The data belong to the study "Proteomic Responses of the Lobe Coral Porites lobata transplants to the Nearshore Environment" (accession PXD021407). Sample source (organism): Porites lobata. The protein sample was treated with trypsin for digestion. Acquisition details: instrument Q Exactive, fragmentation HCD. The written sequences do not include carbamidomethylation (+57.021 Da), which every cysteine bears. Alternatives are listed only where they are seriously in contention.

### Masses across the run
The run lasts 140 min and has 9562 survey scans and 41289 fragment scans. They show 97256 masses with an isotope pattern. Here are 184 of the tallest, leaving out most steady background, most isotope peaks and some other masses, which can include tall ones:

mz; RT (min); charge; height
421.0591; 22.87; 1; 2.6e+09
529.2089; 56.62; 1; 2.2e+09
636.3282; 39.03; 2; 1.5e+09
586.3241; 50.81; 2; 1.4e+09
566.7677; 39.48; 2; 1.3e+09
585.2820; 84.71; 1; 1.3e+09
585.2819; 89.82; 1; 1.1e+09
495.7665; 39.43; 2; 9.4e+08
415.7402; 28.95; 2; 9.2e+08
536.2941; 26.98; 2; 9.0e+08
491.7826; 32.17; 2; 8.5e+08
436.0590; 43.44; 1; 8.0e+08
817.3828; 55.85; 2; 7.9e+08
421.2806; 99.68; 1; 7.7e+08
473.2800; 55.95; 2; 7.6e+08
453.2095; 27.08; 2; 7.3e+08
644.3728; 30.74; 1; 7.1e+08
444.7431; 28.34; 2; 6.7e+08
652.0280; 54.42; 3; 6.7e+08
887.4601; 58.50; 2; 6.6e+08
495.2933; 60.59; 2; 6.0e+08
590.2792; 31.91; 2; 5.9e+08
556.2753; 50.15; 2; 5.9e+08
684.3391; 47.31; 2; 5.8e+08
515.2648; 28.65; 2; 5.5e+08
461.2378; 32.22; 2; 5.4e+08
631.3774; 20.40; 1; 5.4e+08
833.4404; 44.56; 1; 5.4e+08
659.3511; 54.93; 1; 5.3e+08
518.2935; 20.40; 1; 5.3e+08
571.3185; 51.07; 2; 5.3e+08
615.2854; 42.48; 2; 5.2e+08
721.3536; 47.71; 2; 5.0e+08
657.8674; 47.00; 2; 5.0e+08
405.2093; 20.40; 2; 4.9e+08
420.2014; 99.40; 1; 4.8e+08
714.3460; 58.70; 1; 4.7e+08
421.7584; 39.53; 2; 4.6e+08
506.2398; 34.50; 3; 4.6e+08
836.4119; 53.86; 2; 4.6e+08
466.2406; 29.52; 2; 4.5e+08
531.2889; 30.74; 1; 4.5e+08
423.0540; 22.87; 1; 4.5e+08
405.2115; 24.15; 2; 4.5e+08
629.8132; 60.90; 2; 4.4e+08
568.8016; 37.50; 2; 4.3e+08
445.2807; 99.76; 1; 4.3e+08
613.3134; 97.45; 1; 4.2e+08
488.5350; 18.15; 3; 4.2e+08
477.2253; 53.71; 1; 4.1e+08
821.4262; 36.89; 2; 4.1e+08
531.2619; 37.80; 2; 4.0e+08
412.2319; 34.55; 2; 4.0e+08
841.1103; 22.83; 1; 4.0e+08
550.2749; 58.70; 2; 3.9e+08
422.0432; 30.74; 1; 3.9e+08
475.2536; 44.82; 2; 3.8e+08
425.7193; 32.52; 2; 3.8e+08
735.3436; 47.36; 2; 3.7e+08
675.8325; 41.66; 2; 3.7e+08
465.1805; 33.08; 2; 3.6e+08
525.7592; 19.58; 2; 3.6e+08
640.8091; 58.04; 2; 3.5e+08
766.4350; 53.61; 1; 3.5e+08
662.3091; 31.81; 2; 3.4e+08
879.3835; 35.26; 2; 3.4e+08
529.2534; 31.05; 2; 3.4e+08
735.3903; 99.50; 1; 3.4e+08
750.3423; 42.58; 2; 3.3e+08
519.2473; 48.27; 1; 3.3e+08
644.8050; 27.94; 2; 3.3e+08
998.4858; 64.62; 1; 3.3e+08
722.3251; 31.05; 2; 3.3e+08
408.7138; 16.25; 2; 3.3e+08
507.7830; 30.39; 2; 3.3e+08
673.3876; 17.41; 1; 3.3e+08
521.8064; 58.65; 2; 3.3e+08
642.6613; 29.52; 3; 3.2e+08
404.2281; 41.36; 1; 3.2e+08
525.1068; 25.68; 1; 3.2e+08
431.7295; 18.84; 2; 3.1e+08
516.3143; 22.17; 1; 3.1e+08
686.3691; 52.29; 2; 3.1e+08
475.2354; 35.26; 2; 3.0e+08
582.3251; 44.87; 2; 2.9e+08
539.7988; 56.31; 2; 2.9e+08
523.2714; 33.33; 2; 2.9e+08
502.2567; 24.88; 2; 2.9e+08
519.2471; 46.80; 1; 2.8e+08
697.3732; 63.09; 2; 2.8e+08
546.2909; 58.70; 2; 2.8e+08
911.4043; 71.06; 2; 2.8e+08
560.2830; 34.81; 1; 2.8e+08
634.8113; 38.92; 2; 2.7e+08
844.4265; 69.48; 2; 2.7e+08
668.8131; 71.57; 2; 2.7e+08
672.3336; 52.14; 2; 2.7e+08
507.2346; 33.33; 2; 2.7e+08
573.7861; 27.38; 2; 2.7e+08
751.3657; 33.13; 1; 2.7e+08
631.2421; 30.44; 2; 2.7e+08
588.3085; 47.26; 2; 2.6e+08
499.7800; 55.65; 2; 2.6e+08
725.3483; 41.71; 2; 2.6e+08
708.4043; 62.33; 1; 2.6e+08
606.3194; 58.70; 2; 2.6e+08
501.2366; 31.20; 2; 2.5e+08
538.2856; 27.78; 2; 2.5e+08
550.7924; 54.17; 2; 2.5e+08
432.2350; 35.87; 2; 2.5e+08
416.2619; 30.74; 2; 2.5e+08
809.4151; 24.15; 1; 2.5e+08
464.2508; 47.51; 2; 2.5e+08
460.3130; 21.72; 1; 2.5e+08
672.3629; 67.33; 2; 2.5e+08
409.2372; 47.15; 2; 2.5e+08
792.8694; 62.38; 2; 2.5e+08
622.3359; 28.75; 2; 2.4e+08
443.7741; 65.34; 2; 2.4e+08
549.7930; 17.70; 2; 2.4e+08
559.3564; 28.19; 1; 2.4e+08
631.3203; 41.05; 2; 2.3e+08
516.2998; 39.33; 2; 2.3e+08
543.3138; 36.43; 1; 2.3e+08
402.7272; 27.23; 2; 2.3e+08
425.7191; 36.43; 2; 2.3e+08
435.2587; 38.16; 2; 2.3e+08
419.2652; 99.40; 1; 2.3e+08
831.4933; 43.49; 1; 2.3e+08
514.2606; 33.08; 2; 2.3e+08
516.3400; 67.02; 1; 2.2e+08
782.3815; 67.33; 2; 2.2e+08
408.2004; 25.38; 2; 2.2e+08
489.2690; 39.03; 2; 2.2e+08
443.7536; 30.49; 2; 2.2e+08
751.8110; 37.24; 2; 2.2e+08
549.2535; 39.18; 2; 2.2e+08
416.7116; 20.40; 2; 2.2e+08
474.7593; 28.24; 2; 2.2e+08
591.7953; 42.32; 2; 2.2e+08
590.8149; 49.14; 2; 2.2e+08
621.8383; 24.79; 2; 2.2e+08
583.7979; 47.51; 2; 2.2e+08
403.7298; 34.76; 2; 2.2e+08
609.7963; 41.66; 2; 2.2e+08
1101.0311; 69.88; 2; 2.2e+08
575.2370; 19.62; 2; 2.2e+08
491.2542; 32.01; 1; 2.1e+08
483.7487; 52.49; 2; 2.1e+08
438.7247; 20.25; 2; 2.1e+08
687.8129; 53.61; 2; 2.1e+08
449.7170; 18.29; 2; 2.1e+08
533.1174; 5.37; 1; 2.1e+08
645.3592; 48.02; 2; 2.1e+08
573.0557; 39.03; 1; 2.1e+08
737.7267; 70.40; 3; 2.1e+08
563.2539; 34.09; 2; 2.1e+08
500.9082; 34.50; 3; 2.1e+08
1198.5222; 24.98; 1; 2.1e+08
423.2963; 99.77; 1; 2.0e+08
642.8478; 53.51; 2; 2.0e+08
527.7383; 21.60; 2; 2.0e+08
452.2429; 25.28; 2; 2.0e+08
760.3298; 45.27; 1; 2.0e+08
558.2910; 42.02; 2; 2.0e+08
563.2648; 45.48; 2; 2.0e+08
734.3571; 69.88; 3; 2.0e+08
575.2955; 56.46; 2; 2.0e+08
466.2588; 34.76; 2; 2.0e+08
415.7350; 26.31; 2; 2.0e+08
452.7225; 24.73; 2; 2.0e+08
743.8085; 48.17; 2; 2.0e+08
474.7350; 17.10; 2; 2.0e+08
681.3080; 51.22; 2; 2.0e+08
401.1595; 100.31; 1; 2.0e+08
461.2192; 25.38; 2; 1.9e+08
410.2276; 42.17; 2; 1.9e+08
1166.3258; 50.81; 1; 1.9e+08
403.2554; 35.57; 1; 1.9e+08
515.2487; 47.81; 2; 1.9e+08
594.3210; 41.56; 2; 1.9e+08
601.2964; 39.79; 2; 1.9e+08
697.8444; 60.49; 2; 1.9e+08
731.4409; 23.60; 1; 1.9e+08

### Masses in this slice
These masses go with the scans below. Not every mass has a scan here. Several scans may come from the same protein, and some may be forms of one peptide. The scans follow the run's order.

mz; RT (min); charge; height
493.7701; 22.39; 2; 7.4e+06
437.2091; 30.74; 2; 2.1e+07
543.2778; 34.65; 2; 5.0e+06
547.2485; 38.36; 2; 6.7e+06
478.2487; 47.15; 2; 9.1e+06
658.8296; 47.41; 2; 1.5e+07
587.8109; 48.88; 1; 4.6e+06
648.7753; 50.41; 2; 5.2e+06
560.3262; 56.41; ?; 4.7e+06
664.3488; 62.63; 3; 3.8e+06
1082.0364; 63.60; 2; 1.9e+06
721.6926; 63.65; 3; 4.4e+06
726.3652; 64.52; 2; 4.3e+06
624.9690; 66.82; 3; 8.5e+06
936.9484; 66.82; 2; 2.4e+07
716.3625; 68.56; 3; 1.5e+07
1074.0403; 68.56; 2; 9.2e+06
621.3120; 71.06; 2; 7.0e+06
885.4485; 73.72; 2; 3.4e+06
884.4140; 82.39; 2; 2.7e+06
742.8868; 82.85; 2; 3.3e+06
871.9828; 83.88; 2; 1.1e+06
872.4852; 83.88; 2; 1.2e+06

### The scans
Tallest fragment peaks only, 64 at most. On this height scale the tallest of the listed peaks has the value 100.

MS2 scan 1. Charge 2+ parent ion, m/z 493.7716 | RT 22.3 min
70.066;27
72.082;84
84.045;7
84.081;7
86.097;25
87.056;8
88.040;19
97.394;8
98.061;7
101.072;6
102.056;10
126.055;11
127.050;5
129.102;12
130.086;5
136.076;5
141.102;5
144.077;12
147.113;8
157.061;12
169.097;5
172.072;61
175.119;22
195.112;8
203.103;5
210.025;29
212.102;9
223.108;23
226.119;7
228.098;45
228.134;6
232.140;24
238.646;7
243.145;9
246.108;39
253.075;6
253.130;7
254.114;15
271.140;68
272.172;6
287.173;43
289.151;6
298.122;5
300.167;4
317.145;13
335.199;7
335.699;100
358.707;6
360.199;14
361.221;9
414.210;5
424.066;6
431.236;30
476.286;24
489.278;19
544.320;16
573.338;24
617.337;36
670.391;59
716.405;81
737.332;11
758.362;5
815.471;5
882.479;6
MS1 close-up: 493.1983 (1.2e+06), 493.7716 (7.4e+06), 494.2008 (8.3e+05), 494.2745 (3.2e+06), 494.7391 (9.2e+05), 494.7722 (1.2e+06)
Possible identities: {"NGVVQQSVR": 0.99}
Matched peaks:
72.082  immonium V
84.045  immonium Q-NH3
87.056  a1
101.072  immonium Q
144.077  a2
172.072  b2
175.119  y1
243.145  a3
253.130  b3-H2O
254.114  b3-NH3
271.140  b3
300.167  y5-H2O^2+
358.707  y6^2+
361.221  y3
489.278  y4
617.337  y5
716.405  y6
815.471  y7

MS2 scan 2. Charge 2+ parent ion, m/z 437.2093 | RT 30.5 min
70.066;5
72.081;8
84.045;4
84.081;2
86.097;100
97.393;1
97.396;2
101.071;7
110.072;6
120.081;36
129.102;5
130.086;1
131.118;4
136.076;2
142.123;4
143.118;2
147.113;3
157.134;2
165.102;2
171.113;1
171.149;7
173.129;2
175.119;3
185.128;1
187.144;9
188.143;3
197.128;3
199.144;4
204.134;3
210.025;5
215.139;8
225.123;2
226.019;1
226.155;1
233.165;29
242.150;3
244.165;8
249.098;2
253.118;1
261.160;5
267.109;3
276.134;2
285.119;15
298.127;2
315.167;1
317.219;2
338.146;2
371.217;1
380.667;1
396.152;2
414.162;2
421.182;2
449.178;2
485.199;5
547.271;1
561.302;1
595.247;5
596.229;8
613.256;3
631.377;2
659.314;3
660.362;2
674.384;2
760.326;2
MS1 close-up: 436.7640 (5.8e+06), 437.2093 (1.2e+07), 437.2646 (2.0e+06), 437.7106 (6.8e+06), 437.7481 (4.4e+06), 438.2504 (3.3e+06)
Possible identities: {"LFQAEHE": 0.98}
Matched peaks:
84.045  immonium E-H2O
86.097  immonium L/I
101.071  immonium Q
110.072  immonium H
120.081  immonium F
233.165  a2
261.160  b2
267.109  y2-H2O
276.134  internal-FQ
285.119  y2
298.127  y5-H2O^2+
338.146  internal-AEH
380.667  y6^2+
396.152  y3-H2O
414.162  y3
485.199  y4
595.247  y5-H2O
596.229  y5-NH3
613.256  y5
760.326  y6

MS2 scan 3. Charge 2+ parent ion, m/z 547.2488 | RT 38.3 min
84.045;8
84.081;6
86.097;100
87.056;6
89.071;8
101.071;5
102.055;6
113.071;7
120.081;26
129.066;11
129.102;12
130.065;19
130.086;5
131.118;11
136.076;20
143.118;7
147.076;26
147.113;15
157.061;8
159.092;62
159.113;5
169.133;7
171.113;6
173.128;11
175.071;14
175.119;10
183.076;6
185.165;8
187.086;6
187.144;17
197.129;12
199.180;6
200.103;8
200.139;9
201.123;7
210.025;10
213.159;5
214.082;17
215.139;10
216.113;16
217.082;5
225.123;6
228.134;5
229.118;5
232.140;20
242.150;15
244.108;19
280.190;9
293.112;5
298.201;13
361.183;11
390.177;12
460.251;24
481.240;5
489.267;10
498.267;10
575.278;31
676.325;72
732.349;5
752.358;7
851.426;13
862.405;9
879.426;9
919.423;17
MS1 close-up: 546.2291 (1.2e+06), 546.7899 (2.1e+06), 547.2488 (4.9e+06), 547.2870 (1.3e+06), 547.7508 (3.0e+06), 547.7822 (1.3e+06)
Possible identities: {"SSGWTDVEGR": 0.99}
Matched peaks:
84.045  immonium E-H2O
102.055  immonium E
147.076  a2
157.061  b2-H2O
159.092  immonium W
175.071  b2
175.119  y1
214.082  b3-H2O
232.140  y2
361.183  y3
460.251  y4
575.278  y5
676.325  y6
862.405  y7
919.423  y8

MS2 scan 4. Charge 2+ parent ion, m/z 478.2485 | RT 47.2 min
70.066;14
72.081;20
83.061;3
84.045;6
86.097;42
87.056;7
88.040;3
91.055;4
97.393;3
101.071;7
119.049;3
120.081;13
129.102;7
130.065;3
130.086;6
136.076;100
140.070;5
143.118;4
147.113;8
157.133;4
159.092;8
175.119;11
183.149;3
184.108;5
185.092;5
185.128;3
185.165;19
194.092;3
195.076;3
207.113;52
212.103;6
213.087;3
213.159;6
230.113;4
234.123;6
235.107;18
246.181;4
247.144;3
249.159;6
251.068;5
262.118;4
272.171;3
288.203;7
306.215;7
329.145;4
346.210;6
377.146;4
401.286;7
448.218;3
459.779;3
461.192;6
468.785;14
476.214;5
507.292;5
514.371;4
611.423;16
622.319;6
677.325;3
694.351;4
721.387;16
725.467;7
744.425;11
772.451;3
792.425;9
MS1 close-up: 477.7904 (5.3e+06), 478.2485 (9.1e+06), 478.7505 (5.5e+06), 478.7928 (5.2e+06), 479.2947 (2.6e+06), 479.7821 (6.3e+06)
Possible identities: {"YAVDNFVK": 0.95}
Matched peaks:
72.081  immonium V
87.056  immonium N
88.040  immonium D
120.081  immonium F
129.102  y1-H2O
130.086  y1-NH3
136.076  immonium Y
147.113  y1
207.113  a2
234.123  internal-NF-CO
235.107  b2
246.181  y2
247.144  internal-FV
262.118  internal-NF
329.145  internal-VDN
377.146  internal-DNF
476.214  internal-VDNF
507.292  y4
622.319  y5
721.387  y6
792.425  y7
Another precursor seems to contribute: QTNPLLIR, 2+, precursor 477.79. Ions: y1 175.119, b2 230.113, y2 288.203, y3 401.286, y4 514.371, y5 611.423, y6 725.467

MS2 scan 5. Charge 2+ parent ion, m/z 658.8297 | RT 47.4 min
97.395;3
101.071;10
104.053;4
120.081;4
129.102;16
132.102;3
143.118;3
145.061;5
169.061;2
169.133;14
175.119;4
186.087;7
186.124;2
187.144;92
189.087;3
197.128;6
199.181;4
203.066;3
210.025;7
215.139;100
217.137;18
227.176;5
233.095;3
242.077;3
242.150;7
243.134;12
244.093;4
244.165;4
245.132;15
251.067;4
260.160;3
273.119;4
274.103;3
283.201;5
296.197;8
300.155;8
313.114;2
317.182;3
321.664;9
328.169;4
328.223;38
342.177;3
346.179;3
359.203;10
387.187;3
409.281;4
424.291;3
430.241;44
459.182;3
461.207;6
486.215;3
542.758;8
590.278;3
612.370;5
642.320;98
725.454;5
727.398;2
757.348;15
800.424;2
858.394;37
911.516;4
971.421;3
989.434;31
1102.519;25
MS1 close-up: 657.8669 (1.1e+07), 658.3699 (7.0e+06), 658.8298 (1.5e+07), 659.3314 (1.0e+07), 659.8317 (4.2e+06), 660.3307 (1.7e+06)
Possible identities: {"TLLMTDPDAPSR": 0.99}
Matched peaks:
104.053  immonium M
175.119  y1
187.144  a2
197.128  b2-H2O
199.181  internal-LL-CO
215.139  b2
217.137  internal-LM-CO
227.176  internal-LL
233.095  internal-MT
245.132  internal-LM
321.664  y6^2+
328.169  internal-LMT-H2O
328.223  b3
342.177  y3-NH3
346.179  internal-LMT
359.203  y3
430.241  y4
461.207  internal-LMTD
486.215  y9-H2O^2+
542.758  y10-H2O^2+
642.320  y6
757.348  y7
858.394  y8
971.421  y9-H2O
989.434  y9
1102.519  y10

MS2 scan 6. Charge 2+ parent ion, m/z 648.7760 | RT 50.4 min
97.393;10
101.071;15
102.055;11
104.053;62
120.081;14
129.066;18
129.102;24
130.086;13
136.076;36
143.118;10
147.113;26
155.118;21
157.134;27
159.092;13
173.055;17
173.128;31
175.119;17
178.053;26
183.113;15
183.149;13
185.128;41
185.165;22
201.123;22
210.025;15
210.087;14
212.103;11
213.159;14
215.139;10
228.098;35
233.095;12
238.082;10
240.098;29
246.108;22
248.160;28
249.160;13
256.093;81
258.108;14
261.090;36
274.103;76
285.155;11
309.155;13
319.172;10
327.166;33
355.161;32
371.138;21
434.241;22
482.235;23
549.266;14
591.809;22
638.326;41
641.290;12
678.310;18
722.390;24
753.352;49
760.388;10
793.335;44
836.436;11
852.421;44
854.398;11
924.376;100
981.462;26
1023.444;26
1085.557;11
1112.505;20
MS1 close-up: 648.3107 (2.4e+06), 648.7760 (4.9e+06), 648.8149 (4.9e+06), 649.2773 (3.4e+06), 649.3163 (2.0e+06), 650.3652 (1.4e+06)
Possible identities: {"DGTVMDEDWTK": 0.99}
Matched peaks:
102.055  immonium E
104.053  immonium M
129.102  y1-H2O
130.086  y1-NH3
147.113  y1
159.092  immonium W
173.055  b2
246.108  a3
248.160  y2
256.093  b3-H2O
274.103  b3
355.161  b4-H2O
434.241  y3
549.266  y4
678.310  y5
793.335  y6
924.376  y7
1023.444  y8

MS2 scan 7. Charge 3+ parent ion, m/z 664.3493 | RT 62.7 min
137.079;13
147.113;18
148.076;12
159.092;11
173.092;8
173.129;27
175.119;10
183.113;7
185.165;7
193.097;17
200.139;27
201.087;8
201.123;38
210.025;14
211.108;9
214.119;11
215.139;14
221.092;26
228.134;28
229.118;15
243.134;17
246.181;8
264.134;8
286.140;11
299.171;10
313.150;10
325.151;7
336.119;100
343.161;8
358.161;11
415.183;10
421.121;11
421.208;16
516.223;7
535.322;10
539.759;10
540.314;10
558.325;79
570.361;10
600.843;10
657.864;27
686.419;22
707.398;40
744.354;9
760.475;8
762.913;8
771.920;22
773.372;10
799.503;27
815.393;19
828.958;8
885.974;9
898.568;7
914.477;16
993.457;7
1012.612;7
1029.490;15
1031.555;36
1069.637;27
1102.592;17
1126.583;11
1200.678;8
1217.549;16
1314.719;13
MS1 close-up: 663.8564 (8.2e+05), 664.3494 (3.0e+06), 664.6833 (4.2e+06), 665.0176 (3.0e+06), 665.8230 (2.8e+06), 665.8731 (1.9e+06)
Possible identities: {"YGDLEVNMGNVLKPSQVK": 0.99}
Matched peaks:
147.113  y1
193.097  a2
200.139  internal-QV-CO
201.123  internal-DL-CO
214.119  internal-VN
215.139  internal-LE-CO
221.092  b2
228.134  internal-QV
229.118  internal-DL
243.134  internal-LE
246.181  y2
286.140  internal-GDL
313.150  internal-PSQ
325.151  internal-EVN-H2O
336.119  b3
343.161  internal-EVN
358.161  internal-DLE
415.183  internal-GDLE
535.322  y10^2+
540.314  y5-H2O
558.325  y5
600.843  y11^2+
657.864  y12^2+
686.419  y6
707.398  y13^2+
762.913  y14-H2O^2+
771.920  y14^2+
799.503  y7
885.974  y16^2+
898.568  y8
914.477  y17^2+
1012.612  y9
1069.637  y10
1200.678  y11
1314.719  y12

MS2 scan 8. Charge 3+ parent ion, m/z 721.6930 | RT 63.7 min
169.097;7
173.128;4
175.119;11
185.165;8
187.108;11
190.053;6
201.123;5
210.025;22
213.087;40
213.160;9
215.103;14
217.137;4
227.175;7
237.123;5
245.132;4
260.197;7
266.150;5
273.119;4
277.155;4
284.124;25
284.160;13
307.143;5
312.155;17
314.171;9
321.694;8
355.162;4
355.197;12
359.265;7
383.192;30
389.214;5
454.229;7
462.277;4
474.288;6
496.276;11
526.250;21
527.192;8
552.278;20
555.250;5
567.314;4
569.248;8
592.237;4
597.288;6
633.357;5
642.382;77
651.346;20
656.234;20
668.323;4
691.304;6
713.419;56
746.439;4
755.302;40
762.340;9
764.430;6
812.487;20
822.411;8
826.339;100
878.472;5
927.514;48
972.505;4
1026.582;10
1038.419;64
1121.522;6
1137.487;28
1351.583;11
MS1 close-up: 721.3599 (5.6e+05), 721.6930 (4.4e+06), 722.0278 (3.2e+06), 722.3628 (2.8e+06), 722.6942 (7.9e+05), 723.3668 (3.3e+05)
Possible identities: {"(ac)-M(ox)EAHEVAPDVVDVAPADVIK": 0.98}
Matched peaks:
169.097  internal-AP
185.165  internal-VI-CO
187.108  internal-DV-CO
190.053  b1
213.087  internal-PD
213.160  internal-VI
215.103  internal-DV
260.197  y2
284.124  internal-APD
312.155  internal-PDV
314.171  internal-DVV
321.694  y6^2+
355.162  internal-APAD
359.265  y3
383.192  internal-VAPD
474.288  y4
496.276  internal-PADVI
526.250  internal-PDVVD
527.192  b4
569.248  b10^2+
592.237  b5-CH4SO
642.382  y6
656.234  b5
691.304  b6-CH4SO
713.419  y7
755.302  b6
762.340  b7-CH4SO
812.487  y8
826.339  b7
878.472  y17-H2O^2+
927.514  y9
1026.582  y10
1038.419  b9
1137.487  b10
1351.583  b12
Another precursor seems to contribute: SGQLIHADPSDYNLVYVDR, 3+, precursor 721.36. Ions: y1 175.119, b3 273.119, y3 389.214, y4 552.278, y5 651.346, y6 764.430, b8 822.411, b11 1121.522

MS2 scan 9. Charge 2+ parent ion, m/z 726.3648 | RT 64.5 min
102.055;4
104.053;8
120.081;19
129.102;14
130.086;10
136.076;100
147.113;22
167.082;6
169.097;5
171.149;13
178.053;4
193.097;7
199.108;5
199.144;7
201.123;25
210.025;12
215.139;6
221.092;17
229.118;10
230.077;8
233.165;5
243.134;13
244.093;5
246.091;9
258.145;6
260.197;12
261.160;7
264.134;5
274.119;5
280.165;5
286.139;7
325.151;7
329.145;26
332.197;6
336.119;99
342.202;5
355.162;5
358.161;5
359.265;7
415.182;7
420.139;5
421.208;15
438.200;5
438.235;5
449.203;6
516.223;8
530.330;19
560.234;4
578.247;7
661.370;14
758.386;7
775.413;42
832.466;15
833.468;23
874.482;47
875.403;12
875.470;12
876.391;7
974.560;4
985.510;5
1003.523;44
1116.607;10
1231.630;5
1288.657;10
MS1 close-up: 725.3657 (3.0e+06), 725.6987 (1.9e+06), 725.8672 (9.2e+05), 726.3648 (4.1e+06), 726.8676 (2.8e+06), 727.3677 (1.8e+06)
Against scan 7, this peptide measures about 539.31 Da lighter. The peaks in common include scan 7's b2, b3 and y1. Moved by the same mass: scan 7's y7 to 260.197 (y2 here), y8 to 359.265 (y3 here), y10 to 530.330 (y5 here), y11 to 661.370 (y6 here), y12 to 775.413 (y7 here).
Possible identities: {"YGDLEVNMGNVLK": 0.99}
Matched peaks:
102.055  immonium E
104.053  immonium M
129.102  y1-H2O
130.086  y1-NH3
136.076  immonium Y
147.113  y1
193.097  a2
201.123  internal-DL-CO
215.139  internal-LE-CO
221.092  b2
229.118  internal-DL
243.134  internal-LE
246.091  internal-NM
260.197  y2
286.139  internal-GDL
336.119  b3
342.202  internal-LEV
358.161  internal-DLE
359.265  y3
415.182  internal-GDLE
421.208  a4
449.203  b4
530.330  y5
560.234  b5-H2O
578.247  b5
661.370  y6
758.386  y7-NH3
775.413  y7
874.482  y8
985.510  y9-H2O
1003.523  y9
1116.607  y10
1231.630  y11
1288.657  y12

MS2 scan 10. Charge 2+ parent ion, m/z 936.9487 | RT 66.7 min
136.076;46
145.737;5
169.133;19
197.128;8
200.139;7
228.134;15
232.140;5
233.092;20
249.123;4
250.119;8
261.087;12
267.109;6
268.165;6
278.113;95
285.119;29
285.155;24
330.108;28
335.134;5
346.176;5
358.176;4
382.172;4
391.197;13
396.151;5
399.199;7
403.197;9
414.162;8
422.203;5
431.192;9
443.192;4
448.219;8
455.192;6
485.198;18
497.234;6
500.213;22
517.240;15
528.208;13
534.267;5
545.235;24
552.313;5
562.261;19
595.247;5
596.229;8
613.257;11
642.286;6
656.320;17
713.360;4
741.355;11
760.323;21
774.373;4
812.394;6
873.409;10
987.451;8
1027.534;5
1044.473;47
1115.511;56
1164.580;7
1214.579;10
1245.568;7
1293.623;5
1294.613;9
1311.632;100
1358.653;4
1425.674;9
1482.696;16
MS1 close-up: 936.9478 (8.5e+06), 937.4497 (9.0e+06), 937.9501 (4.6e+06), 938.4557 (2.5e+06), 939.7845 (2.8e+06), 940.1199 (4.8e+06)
Against scan 2, the neutral mass is about 999.48 Da heavier. Recurring here: that scan's y2, y3, y4, y5 and y6.
Possible identities: {"YNLGNPVAGNLFQAEHE": 0.99}
Matched peaks:
136.076  immonium Y
169.133  internal-PV-CO
197.128  internal-PV
200.139  internal-NL-CO
228.134  internal-NL
250.119  a2
261.087  b2-NH3
267.109  y2-H2O
268.165  internal-PVA
278.113  b2
285.119  y2
285.155  internal-NLG
391.197  b3
396.151  y3-H2O
399.199  internal-NLGN
414.162  y3
431.192  b4-NH3
448.219  b4
485.198  y4
534.267  a5
545.235  b5-NH3
552.313  internal-PVAGNL
562.261  b5
595.247  y5-H2O
596.229  y5-NH3
613.257  y5
642.286  b6-NH3
656.320  y12^2+
741.355  b7-NH3
760.323  y6
812.394  b8-NH3
873.409  y7
987.451  y8
1044.473  y9
1115.511  y10
1214.579  y11
1293.623  y12-H2O
1294.613  y12-NH3
1311.632  y12
1425.674  y13
1482.696  y14

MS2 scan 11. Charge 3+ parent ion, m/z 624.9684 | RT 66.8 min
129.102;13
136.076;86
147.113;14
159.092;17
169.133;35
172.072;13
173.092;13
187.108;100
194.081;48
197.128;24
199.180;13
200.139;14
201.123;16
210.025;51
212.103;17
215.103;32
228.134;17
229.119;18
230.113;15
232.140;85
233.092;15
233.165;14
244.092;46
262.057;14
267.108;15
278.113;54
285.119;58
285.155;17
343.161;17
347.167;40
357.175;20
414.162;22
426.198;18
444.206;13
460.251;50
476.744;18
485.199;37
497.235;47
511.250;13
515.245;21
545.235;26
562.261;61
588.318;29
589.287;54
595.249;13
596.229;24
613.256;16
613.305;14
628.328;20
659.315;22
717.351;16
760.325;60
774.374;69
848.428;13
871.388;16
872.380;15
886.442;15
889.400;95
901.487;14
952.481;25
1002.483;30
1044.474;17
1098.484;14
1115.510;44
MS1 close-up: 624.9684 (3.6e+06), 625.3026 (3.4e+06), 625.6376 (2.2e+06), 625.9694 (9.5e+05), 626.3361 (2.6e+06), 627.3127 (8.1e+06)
Same neutral mass as scan 10, in a different charge state and at about the same time. Shared peaks include that scan's b5, y2, y3, y4, y5, y6, y9 and y10.
Possible identities: {"YNLGNPVAGNLFQAEHE": 0.99}
Matched peaks:
136.076  immonium Y
228.134  internal-VAG
267.108  y2-H2O
278.113  b2
285.119  y2
285.155  internal-NLG
414.162  y3
485.199  y4
545.235  b5-NH3
562.261  b5
595.249  y5-H2O
596.229  y5-NH3
613.256  y5
659.315  b6
760.325  y6
886.442  b9
1044.474  y9
1098.484  y10-NH3
1115.510  y10

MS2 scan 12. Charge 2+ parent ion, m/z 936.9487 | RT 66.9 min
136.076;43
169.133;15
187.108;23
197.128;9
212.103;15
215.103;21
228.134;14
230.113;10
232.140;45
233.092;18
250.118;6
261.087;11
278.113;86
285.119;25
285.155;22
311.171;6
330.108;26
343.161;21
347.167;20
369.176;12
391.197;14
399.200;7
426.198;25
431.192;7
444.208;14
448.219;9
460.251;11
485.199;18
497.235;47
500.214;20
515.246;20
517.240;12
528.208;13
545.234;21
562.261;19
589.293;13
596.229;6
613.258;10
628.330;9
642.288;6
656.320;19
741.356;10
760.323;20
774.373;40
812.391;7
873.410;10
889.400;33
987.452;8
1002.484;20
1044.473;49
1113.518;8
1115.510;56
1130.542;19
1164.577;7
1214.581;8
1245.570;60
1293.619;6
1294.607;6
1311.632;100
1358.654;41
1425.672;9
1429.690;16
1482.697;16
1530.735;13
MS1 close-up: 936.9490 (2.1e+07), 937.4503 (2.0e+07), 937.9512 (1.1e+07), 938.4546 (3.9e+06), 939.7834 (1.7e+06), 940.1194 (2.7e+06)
The same precursor as scan 10 and at about the same time. Recurring here: scan 10's y8, y9, y10, y11, y12, y12^2+, y13 and y14.
Possible identities: {"YNLGNPVAGNLFQAEHE": 0.99}
Matched peaks:
136.076  immonium Y
169.133  internal-PV-CO
197.128  internal-PV
212.103  internal-NP
228.134  internal-NL
250.118  a2
261.087  b2-NH3
278.113  b2
285.119  y2
285.155  internal-NLG
311.171  internal-NPV
391.197  b3
399.200  internal-NLGN
431.192  b4-NH3
448.219  b4
485.199  y4
545.234  b5-NH3
562.261  b5
596.229  y5-NH3
613.258  y5
642.288  b6-NH3
656.320  y12^2+
741.356  b7-NH3
760.323  y6
812.391  b8-NH3
873.410  y7
987.452  y8
1044.473  y9
1115.510  y10
1214.581  y11
1293.619  y12-H2O
1294.607  y12-NH3
1311.632  y12
1425.672  y13
1482.697  y14

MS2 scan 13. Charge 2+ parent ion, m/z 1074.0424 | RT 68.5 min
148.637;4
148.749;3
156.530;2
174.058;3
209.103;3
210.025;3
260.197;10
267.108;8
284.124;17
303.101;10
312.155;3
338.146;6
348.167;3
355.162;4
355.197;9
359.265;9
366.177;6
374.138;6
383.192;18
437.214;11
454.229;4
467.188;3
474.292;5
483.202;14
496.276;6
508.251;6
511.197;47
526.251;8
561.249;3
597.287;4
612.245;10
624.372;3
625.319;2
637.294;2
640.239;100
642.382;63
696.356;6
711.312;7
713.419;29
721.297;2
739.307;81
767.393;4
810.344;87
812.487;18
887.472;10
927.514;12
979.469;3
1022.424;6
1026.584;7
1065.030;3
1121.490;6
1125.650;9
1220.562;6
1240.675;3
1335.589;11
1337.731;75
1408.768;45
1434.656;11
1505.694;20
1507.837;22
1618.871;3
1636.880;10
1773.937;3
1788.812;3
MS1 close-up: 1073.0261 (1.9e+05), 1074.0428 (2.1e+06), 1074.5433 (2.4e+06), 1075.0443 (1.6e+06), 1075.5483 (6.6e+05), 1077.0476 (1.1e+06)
Relative to scan 8, the neutral mass is about 15.99 Da lighter. Shared peaks include scan 8's y2, y3, y4, y6, y7, y8, y9 and y10. Shifted by that mass: scan 8's b4 to 511.197, b5 to 640.239, b6 to 739.307, b7 to 810.344, b9 to 1022.424.
Possible identities: {"(ac)-MEAHEVAPDVVDVAPADVIK": 0.99}
Matched peaks:
174.058  b1
209.103  internal-AH
260.197  y2
267.108  internal-HE
284.124  internal-APD
303.101  b2
312.155  internal-PDV
338.146  internal-EAH
348.167  internal-HEV-H2O
355.162  internal-APAD
359.265  y3
366.177  internal-HEV
374.138  b3
383.192  internal-VAPD
437.214  internal-AHEV
467.188  internal-EAHE
474.292  y4
483.202  a4
496.276  internal-PADVI
511.197  b4
526.251  internal-PDVVD
561.249  b10^2+
612.245  a5
624.372  y6-H2O
625.319  internal-PDVVDV
640.239  b5
642.382  y6
711.312  a6
713.419  y7
721.297  b6-H2O
739.307  b6
810.344  b7
812.487  y8
887.472  y17^2+
927.514  y9
1022.424  b9
1026.584  y10
1065.030  p-H2O^2+
1121.490  b10
1125.650  y11
1220.562  b11
1240.675  y12
1335.589  b12
1337.731  y13
1408.768  y14
1434.656  b13
1505.694  b14
1507.837  y15
1618.871  y16-H2O
1636.880  y16
1773.937  y17
1788.812  b17

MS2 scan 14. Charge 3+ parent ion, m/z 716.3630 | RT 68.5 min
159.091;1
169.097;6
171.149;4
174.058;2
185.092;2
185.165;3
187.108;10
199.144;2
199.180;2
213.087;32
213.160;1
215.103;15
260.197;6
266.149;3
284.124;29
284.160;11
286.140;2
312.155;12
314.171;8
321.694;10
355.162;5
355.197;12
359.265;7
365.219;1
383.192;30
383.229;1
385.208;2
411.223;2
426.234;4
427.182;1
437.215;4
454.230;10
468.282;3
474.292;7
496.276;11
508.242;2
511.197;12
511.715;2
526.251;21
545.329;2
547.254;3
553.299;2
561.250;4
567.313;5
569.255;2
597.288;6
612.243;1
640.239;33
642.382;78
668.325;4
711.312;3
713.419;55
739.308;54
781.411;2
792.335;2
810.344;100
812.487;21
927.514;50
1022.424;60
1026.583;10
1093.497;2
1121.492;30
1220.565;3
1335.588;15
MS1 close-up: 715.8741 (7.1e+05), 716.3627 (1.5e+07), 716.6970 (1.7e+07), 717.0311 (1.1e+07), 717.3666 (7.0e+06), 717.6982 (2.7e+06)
The same neutral mass as scan 13, at another charge and at about the same time. Recurring here: scan 13's y2, y3, y4, y6, y7, y8, y9 and y10.
Possible identities: {"(ac)-MEAHEVAPDVVDVAPADVIK": 0.99}
Matched peaks:
169.097  internal-AP
171.149  internal-VV-CO
174.058  b1
185.092  internal-PD-CO
185.165  internal-VI-CO
187.108  internal-DV-CO
199.144  internal-VV
213.087  internal-PD
213.160  internal-VI
215.103  internal-DV
260.197  y2
284.124  internal-APD
286.140  internal-DVA
312.155  internal-PDV
314.171  internal-DVV
321.694  y6^2+
355.162  internal-APAD
359.265  y3
383.192  internal-VAPD
385.208  internal-VDVA
411.223  internal-PDVV
437.215  internal-AHEV
474.292  y4
496.276  internal-PADVI
511.197  b4
511.715  b9^2+
526.251  internal-PDVVD
545.329  y5
561.250  b10^2+
612.243  a5
640.239  b5
642.382  y6
711.312  a6
713.419  y7
739.308  b6
792.335  b7-H2O
810.344  b7
812.487  y8
927.514  y9
1022.424  b9
1026.583  y10
1093.497  a10
1121.492  b10
1220.565  b11
1335.588  b12

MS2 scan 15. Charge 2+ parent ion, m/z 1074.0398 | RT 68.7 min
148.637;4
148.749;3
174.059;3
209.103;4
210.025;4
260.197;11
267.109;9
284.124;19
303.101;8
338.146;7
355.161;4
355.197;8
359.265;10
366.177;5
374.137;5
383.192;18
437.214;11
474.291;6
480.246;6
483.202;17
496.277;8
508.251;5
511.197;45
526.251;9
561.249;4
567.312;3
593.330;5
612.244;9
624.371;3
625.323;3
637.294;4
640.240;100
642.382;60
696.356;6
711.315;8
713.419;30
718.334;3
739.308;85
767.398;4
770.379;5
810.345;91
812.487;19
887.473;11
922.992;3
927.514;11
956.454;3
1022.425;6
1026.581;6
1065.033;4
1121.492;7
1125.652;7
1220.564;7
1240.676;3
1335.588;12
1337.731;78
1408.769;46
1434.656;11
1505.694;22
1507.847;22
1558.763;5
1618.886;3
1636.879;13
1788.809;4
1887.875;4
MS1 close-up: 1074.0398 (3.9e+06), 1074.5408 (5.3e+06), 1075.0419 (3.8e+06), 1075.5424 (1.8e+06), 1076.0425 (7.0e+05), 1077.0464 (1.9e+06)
The same neutral mass as scan 14, at another charge and at about the same time. The peaks in common include that scan's y2, y3, y4, y6, y7, y8, y9 and y10.
Possible identities: {"(ac)-MEAHEVAPDVVDVAPADVIK": 0.99}
Matched peaks:
174.059  b1
209.103  internal-AH
260.197  y2
267.109  internal-HE
284.124  internal-APD
303.101  b2
338.146  internal-EAH
355.161  internal-APAD
359.265  y3
366.177  internal-HEV
374.137  b3
383.192  internal-VAPD
437.214  internal-AHEV
474.291  y4
483.202  a4
496.277  internal-PADVI
511.197  b4
526.251  internal-PDVVD
561.249  b10^2+
612.244  a5
624.371  y6-H2O
625.323  internal-PDVVDV
640.240  b5
642.382  y6
711.315  a6
713.419  y7
739.308  b6
810.345  b7
812.487  y8
887.473  y17^2+
922.992  y18^2+
927.514  y9
1022.425  b9
1026.581  y10
1065.033  p-H2O^2+
1121.492  b10
1125.652  y11
1220.564  b11
1240.676  y12
1335.588  b12
1337.731  y13
1408.769  y14
1434.656  b13
1505.694  b14
1507.847  y15
1636.879  y16
1788.809  b17
1887.875  b18

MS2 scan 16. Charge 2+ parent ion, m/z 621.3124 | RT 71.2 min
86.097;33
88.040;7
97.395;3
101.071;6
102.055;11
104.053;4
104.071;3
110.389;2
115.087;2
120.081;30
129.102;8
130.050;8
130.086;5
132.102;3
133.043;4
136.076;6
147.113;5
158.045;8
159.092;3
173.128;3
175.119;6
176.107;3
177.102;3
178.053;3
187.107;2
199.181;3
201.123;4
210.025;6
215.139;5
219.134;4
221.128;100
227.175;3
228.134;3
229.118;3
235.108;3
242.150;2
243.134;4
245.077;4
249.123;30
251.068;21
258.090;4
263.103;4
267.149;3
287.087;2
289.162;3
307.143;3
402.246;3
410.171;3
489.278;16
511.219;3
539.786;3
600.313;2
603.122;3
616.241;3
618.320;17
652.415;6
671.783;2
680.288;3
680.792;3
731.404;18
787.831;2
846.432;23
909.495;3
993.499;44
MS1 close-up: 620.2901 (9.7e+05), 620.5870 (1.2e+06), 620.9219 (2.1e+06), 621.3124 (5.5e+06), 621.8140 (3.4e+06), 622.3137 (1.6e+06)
Possible identities: {"TFFDLESLNR": 0.99}
Matched peaks:
86.097  immonium L/I
88.040  immonium D
102.055  immonium E
120.081  immonium F
173.128  internal-SL-CO
175.119  y1
201.123  internal-SL
215.139  internal-LE-CO
221.128  a2
228.134  internal-LN
229.118  internal-DL
235.108  internal-FD-CO
243.134  internal-LE
249.123  b2
263.103  internal-FD
289.162  y2
402.246  y3
410.171  internal-FFD
489.278  y4
511.219  b4
600.313  y5-H2O
618.320  y5
731.404  y6
846.432  y7
993.499  y8

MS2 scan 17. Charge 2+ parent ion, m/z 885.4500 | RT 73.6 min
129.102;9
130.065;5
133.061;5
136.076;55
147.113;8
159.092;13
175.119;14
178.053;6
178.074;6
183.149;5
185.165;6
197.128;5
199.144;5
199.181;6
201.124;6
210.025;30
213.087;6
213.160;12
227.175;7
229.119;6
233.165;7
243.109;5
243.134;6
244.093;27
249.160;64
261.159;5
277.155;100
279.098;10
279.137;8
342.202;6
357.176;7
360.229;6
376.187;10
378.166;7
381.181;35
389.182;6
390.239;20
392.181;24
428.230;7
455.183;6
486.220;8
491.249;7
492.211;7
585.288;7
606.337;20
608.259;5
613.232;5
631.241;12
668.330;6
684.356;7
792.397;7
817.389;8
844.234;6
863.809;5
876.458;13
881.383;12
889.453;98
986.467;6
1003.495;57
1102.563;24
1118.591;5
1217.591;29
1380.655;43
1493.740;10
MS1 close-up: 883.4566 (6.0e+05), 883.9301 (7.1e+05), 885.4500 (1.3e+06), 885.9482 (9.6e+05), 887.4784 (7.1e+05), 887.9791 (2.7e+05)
Possible identities: {"YLIYDVNPGEGFNLR": 0.99}
Matched peaks:
136.076  immonium Y
175.119  y1
199.181  internal-LI-CO
227.175  internal-LI
244.093  internal-GEG
249.160  a2
277.155  b2
279.098  internal-YD
378.166  internal-YDV
390.239  b3
392.181  internal-IYD
491.249  internal-IYDV
492.211  internal-YDVN
606.337  y5
668.330  b5
792.397  y7
889.453  y8
986.467  y9-NH3
1003.495  y9
1102.563  y10
1217.591  y11
1380.655  y12
1493.740  y13

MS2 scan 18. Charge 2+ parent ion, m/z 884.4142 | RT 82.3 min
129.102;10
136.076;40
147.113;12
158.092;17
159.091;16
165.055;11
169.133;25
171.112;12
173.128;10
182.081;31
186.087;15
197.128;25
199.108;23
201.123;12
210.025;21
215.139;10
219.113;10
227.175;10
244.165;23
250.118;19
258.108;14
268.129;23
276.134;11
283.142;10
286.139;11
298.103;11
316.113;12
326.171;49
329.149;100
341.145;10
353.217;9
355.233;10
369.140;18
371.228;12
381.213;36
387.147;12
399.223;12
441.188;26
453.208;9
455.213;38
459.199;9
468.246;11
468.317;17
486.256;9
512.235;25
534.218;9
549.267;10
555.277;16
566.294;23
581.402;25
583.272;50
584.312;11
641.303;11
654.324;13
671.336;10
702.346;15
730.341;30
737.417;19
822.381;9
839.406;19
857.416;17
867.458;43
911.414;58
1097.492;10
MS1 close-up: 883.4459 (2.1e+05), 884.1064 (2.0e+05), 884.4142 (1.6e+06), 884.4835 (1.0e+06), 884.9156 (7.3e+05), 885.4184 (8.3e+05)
Possible identities: {"NAPTSISWPVEEGAFY": 0.90}
Matched peaks:
136.076  immonium Y
158.092  a2
159.091  immonium W
182.081  y1
186.087  b2
258.108  internal-EGA
268.129  internal-PTS-H2O
276.134  internal-GAF
283.142  b3
286.139  internal-PTS
298.103  internal-EEG-H2O
316.113  internal-EEG
326.171  internal-PVE
329.149  y2
399.223  internal-PTSI
453.208  b5-H2O
455.213  internal-PVEE
486.256  internal-PTSIS
512.235  internal-PVEEG
566.294  b6-H2O
583.272  internal-PVEEGA
671.336  b7
839.406  b8-H2O
857.416  b8
911.414  y8
1097.492  y9

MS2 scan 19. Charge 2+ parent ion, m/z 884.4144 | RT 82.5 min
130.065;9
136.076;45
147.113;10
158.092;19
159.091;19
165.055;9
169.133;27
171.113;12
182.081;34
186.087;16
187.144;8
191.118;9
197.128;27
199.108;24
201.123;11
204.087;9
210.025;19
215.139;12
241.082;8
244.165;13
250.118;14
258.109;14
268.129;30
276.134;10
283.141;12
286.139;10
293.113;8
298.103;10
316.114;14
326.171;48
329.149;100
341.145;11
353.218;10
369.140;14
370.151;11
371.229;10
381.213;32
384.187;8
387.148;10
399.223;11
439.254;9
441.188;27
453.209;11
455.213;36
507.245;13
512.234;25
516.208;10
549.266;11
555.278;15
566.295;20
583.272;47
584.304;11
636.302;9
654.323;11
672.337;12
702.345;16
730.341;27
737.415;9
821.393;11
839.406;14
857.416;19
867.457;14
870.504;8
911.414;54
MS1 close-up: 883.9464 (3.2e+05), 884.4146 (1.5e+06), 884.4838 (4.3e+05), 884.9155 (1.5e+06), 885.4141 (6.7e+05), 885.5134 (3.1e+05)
The same precursor as scan 18 and at about the same time. Shared peaks include scan 18's b2, b3, b8, y1, y2 and y8.
Possible identities: {"NAPTSISWPVEEGAFY": 0.90}
Matched peaks:
136.076  immonium Y
158.092  a2
159.091  immonium W
182.081  y1
186.087  b2
258.109  internal-EGA
268.129  internal-PTS-H2O
276.134  internal-GAF
283.141  b3
286.139  internal-PTS
298.103  internal-EEG-H2O
316.114  internal-EEG
326.171  internal-PVE
329.149  y2
384.187  b4
387.148  internal-EEGA
399.223  internal-PTSI
453.209  b5-H2O
455.213  internal-PVEE
512.234  internal-PVEEG
566.295  b6-H2O
583.272  internal-PVEEGA
584.304  b6
672.337  internal-PTSISW
839.406  b8-H2O
857.416  b8
911.414  y8

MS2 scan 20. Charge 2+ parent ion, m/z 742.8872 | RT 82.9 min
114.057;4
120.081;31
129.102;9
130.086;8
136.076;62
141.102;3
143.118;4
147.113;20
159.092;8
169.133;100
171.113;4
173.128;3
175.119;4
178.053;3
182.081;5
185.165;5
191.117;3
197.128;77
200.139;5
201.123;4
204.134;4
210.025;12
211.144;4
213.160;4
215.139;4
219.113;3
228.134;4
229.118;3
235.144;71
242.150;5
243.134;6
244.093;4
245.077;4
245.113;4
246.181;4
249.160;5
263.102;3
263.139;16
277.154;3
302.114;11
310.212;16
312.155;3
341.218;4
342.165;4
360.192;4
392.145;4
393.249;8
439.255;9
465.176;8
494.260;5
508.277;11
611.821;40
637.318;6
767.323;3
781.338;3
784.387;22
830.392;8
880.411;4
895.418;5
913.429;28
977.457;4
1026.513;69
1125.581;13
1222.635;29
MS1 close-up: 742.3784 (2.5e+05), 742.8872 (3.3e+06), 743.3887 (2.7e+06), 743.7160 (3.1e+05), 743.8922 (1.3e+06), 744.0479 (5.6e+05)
Possible identities: {"YVPVIEFEDFVK": 0.99}
Matched peaks:
120.081  immonium F
129.102  y1-H2O
130.086  y1-NH3
136.076  immonium Y
147.113  y1
169.133  internal-VP-CO
185.165  internal-VI-CO
197.128  internal-VP
213.160  internal-VI
215.139  internal-IE-CO
235.144  a2
243.134  internal-IE
245.077  internal-ED
246.181  y2
263.102  internal-DF
263.139  b2
310.212  internal-PVI
360.192  b3
392.145  internal-FED
393.249  y3
439.255  internal-PVIE
508.277  y4
611.821  y10^2+
637.318  y5
784.387  y6
895.418  y7-H2O
913.429  y7
1026.513  y8
1125.581  y9
1222.635  y10

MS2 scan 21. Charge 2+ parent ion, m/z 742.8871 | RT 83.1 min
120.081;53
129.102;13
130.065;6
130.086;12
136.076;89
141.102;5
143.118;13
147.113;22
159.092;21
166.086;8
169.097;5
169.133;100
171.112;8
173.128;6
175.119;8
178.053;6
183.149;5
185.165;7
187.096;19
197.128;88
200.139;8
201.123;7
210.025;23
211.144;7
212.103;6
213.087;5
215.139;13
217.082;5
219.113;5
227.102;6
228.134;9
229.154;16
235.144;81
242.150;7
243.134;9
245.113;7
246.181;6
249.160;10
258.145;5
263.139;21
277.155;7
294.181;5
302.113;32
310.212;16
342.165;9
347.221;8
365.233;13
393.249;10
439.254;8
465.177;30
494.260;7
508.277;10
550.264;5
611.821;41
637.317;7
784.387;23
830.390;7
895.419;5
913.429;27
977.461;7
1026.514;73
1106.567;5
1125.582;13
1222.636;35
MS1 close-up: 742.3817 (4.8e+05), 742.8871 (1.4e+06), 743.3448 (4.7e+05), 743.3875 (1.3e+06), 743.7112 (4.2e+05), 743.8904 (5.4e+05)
Same precursor as scan 20 and at about the same time. Recurring here: scan 20's y4, y5, y6, y7, y8, y9, y10 and y10^2+.
Possible identities: {"YVPVIEFEDFVK": 0.99}
Matched peaks:
120.081  immonium F
129.102  y1-H2O
130.086  y1-NH3
136.076  immonium Y
147.113  y1
169.133  internal-VP-CO
197.128  internal-VP
215.139  internal-IE-CO
229.154  y2-NH3
235.144  a2
243.134  internal-IE
246.181  y2
263.139  b2
310.212  internal-PVI
393.249  y3
439.254  internal-PVIE
508.277  y4
611.821  y10^2+
637.317  y5
784.387  y6
895.419  y7-H2O
913.429  y7
1026.514  y8
1125.582  y9
1222.636  y10

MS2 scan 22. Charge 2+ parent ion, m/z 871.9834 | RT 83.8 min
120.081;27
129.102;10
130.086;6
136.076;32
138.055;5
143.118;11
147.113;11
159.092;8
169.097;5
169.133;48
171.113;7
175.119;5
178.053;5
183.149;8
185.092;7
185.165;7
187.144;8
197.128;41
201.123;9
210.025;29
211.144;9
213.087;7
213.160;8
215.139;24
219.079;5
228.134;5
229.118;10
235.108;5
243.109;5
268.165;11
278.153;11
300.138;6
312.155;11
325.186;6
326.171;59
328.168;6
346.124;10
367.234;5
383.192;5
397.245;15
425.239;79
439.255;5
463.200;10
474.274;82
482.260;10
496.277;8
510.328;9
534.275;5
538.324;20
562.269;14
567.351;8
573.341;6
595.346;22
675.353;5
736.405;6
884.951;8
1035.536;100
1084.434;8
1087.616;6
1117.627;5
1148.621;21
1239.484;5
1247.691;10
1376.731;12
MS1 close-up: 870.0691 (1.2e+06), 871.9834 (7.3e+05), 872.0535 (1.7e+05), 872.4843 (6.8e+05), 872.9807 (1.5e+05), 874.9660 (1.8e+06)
Possible identities: {"GIPVEVIPMAYVPVMK": 0.99}
Matched peaks:
129.102  y1-H2O
130.086  y1-NH3
136.076  immonium Y
143.118  a2
147.113  y1
171.113  b2
268.165  b3
278.153  y2
300.138  internal-PMA
326.171  internal-PVE
328.168  internal-PVM
367.234  b4
425.239  internal-PVEV
439.255  internal-IPVE
463.200  internal-PMAY
474.274  y4
496.277  b5
538.324  internal-PVEVI
562.269  internal-PMAYV
567.351  a6
573.341  y5
595.346  b6
736.405  y6
1035.536  y9
1148.621  y10
1247.691  y11
1376.731  y12

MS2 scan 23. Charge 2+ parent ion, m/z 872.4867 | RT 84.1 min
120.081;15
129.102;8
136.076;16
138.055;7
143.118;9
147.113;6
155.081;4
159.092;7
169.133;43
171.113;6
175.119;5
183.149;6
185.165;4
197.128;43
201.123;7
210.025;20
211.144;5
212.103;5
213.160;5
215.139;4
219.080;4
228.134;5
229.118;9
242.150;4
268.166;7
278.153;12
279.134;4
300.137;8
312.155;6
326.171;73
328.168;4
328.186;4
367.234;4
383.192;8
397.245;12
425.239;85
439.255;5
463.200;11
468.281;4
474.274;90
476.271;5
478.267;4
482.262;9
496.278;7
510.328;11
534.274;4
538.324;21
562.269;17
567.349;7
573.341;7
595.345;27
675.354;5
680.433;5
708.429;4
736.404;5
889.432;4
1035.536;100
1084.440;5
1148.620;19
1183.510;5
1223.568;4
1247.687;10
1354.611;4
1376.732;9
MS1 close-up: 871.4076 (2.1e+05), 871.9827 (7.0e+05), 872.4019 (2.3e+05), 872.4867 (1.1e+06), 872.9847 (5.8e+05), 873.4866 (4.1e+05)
Possible identities: {"GIPVEVIPMAYVPVMK at M+1": 0.99}
Matched peaks:
129.102  y1-H2O
136.076  immonium Y
143.118  a2
147.113  y1
171.113  b2
268.166  b3
278.153  y2
300.137  internal-PMA
326.171  internal-PVE
328.168  internal-PVM
328.186  internal-VEV
367.234  b4
425.239  internal-PVEV
439.255  internal-IPVE
463.200  internal-PMAY
468.281  a5
474.274  y4
478.267  b5-H2O
496.278  b5
538.324  internal-PVEVI
562.269  internal-PMAYV
567.349  a6
573.341  y5
595.345  b6
680.433  a7
708.429  b7
736.404  y6
1035.536  y9
1148.620  y10
1247.687  y11
1376.732  y12

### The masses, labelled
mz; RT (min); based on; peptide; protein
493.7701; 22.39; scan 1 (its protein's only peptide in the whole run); NGVVQQSVR; Ig-like domain-containing protein (A0ABN8Q069) (rests on one peptide)
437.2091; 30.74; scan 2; LFQAEHE; Phosphatidylethanolamine-binding protein (A0ABN8N6D7)
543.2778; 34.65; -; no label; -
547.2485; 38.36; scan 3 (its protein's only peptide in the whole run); SSGWTDVEGR; 4a-hydroxytetrahydrobiopterin dehydratase (A0ABN8R6R9) (rests on one peptide)
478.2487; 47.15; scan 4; YAVDNFVK; ribose-5-phosphate isomerase (A0ABN8R463)
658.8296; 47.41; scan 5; TLLMTDPDAPSR; Phosphatidylethanolamine-binding protein (A0ABN8N6D7)
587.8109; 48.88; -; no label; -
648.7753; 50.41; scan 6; DGTVMDEDWTK; GDP-fucose protein O-fucosyltransferase 2 (A0ABN8PCD3)
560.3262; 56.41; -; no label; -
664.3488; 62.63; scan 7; YGDLEVNMGNVLKPSQVK; Phosphatidylethanolamine-binding protein (A0ABN8N6D7)
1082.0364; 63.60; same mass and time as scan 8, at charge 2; (ac)-M(ox)EAHEVAPDVVDVAPADVIK; Phosphatidylethanolamine-binding protein (A0ABN8N6D7)
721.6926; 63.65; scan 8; (ac)-M(ox)EAHEVAPDVVDVAPADVIK; Phosphatidylethanolamine-binding protein (A0ABN8N6D7)
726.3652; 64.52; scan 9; YGDLEVNMGNVLK; Phosphatidylethanolamine-binding protein (A0ABN8N6D7)
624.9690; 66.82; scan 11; YNLGNPVAGNLFQAEHE; Phosphatidylethanolamine-binding protein (A0ABN8N6D7)
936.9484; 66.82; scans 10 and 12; YNLGNPVAGNLFQAEHE; Phosphatidylethanolamine-binding protein (A0ABN8N6D7)
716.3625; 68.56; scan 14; (ac)-MEAHEVAPDVVDVAPADVIK; Phosphatidylethanolamine-binding protein (A0ABN8N6D7)
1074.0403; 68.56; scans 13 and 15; (ac)-MEAHEVAPDVVDVAPADVIK; Phosphatidylethanolamine-binding protein (A0ABN8N6D7)
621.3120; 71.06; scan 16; TFFDLESLNR; GDP-fucose protein O-fucosyltransferase 2 (A0ABN8PCD3)
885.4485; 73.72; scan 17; YLIYDVNPGEGFNLR; GDP-fucose protein O-fucosyltransferase 2 (A0ABN8PCD3)
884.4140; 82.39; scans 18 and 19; NAPTSISWPVEEGAFY; Phosphatidylethanolamine-binding protein (A0ABN8N6D7)
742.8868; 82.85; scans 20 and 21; YVPVIEFEDFVK; GDP-fucose protein O-fucosyltransferase 2 (A0ABN8PCD3)
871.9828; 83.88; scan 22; GIPVEVIPMAYVPVMK; ribose-5-phosphate isomerase (A0ABN8R463)
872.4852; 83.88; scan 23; GIPVEVIPMAYVPVMK at M+1; ribose-5-phosphate isomerase (A0ABN8R463)

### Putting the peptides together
- Scans 2, 5, 7, 8, 9, 10, 11, 12, 13, 14, 15, 18 and 19: 7 peptides of Phosphatidylethanolamine-binding protein (PLOB_00002751, A0ABN8N6D7). These scans cover residues 1-20, 23-68 and 150-166 of its 166 residues.
- Scans 4, 22 and 23: 2 peptides of ribose-5-phosphate isomerase (PLOB_00014684, A0ABN8R463). These scans cover residues 38-45 and 162-177 of its 255 residues.
- Scans 6, 16, 17, 20 and 21: 4 peptides of GDP-fucose protein O-fucosyltransferase 2 (PLOB_00041228, A0ABN8PCD3). These scans cover residues 59-73, 119-140 and 277-287 of its 441 residues.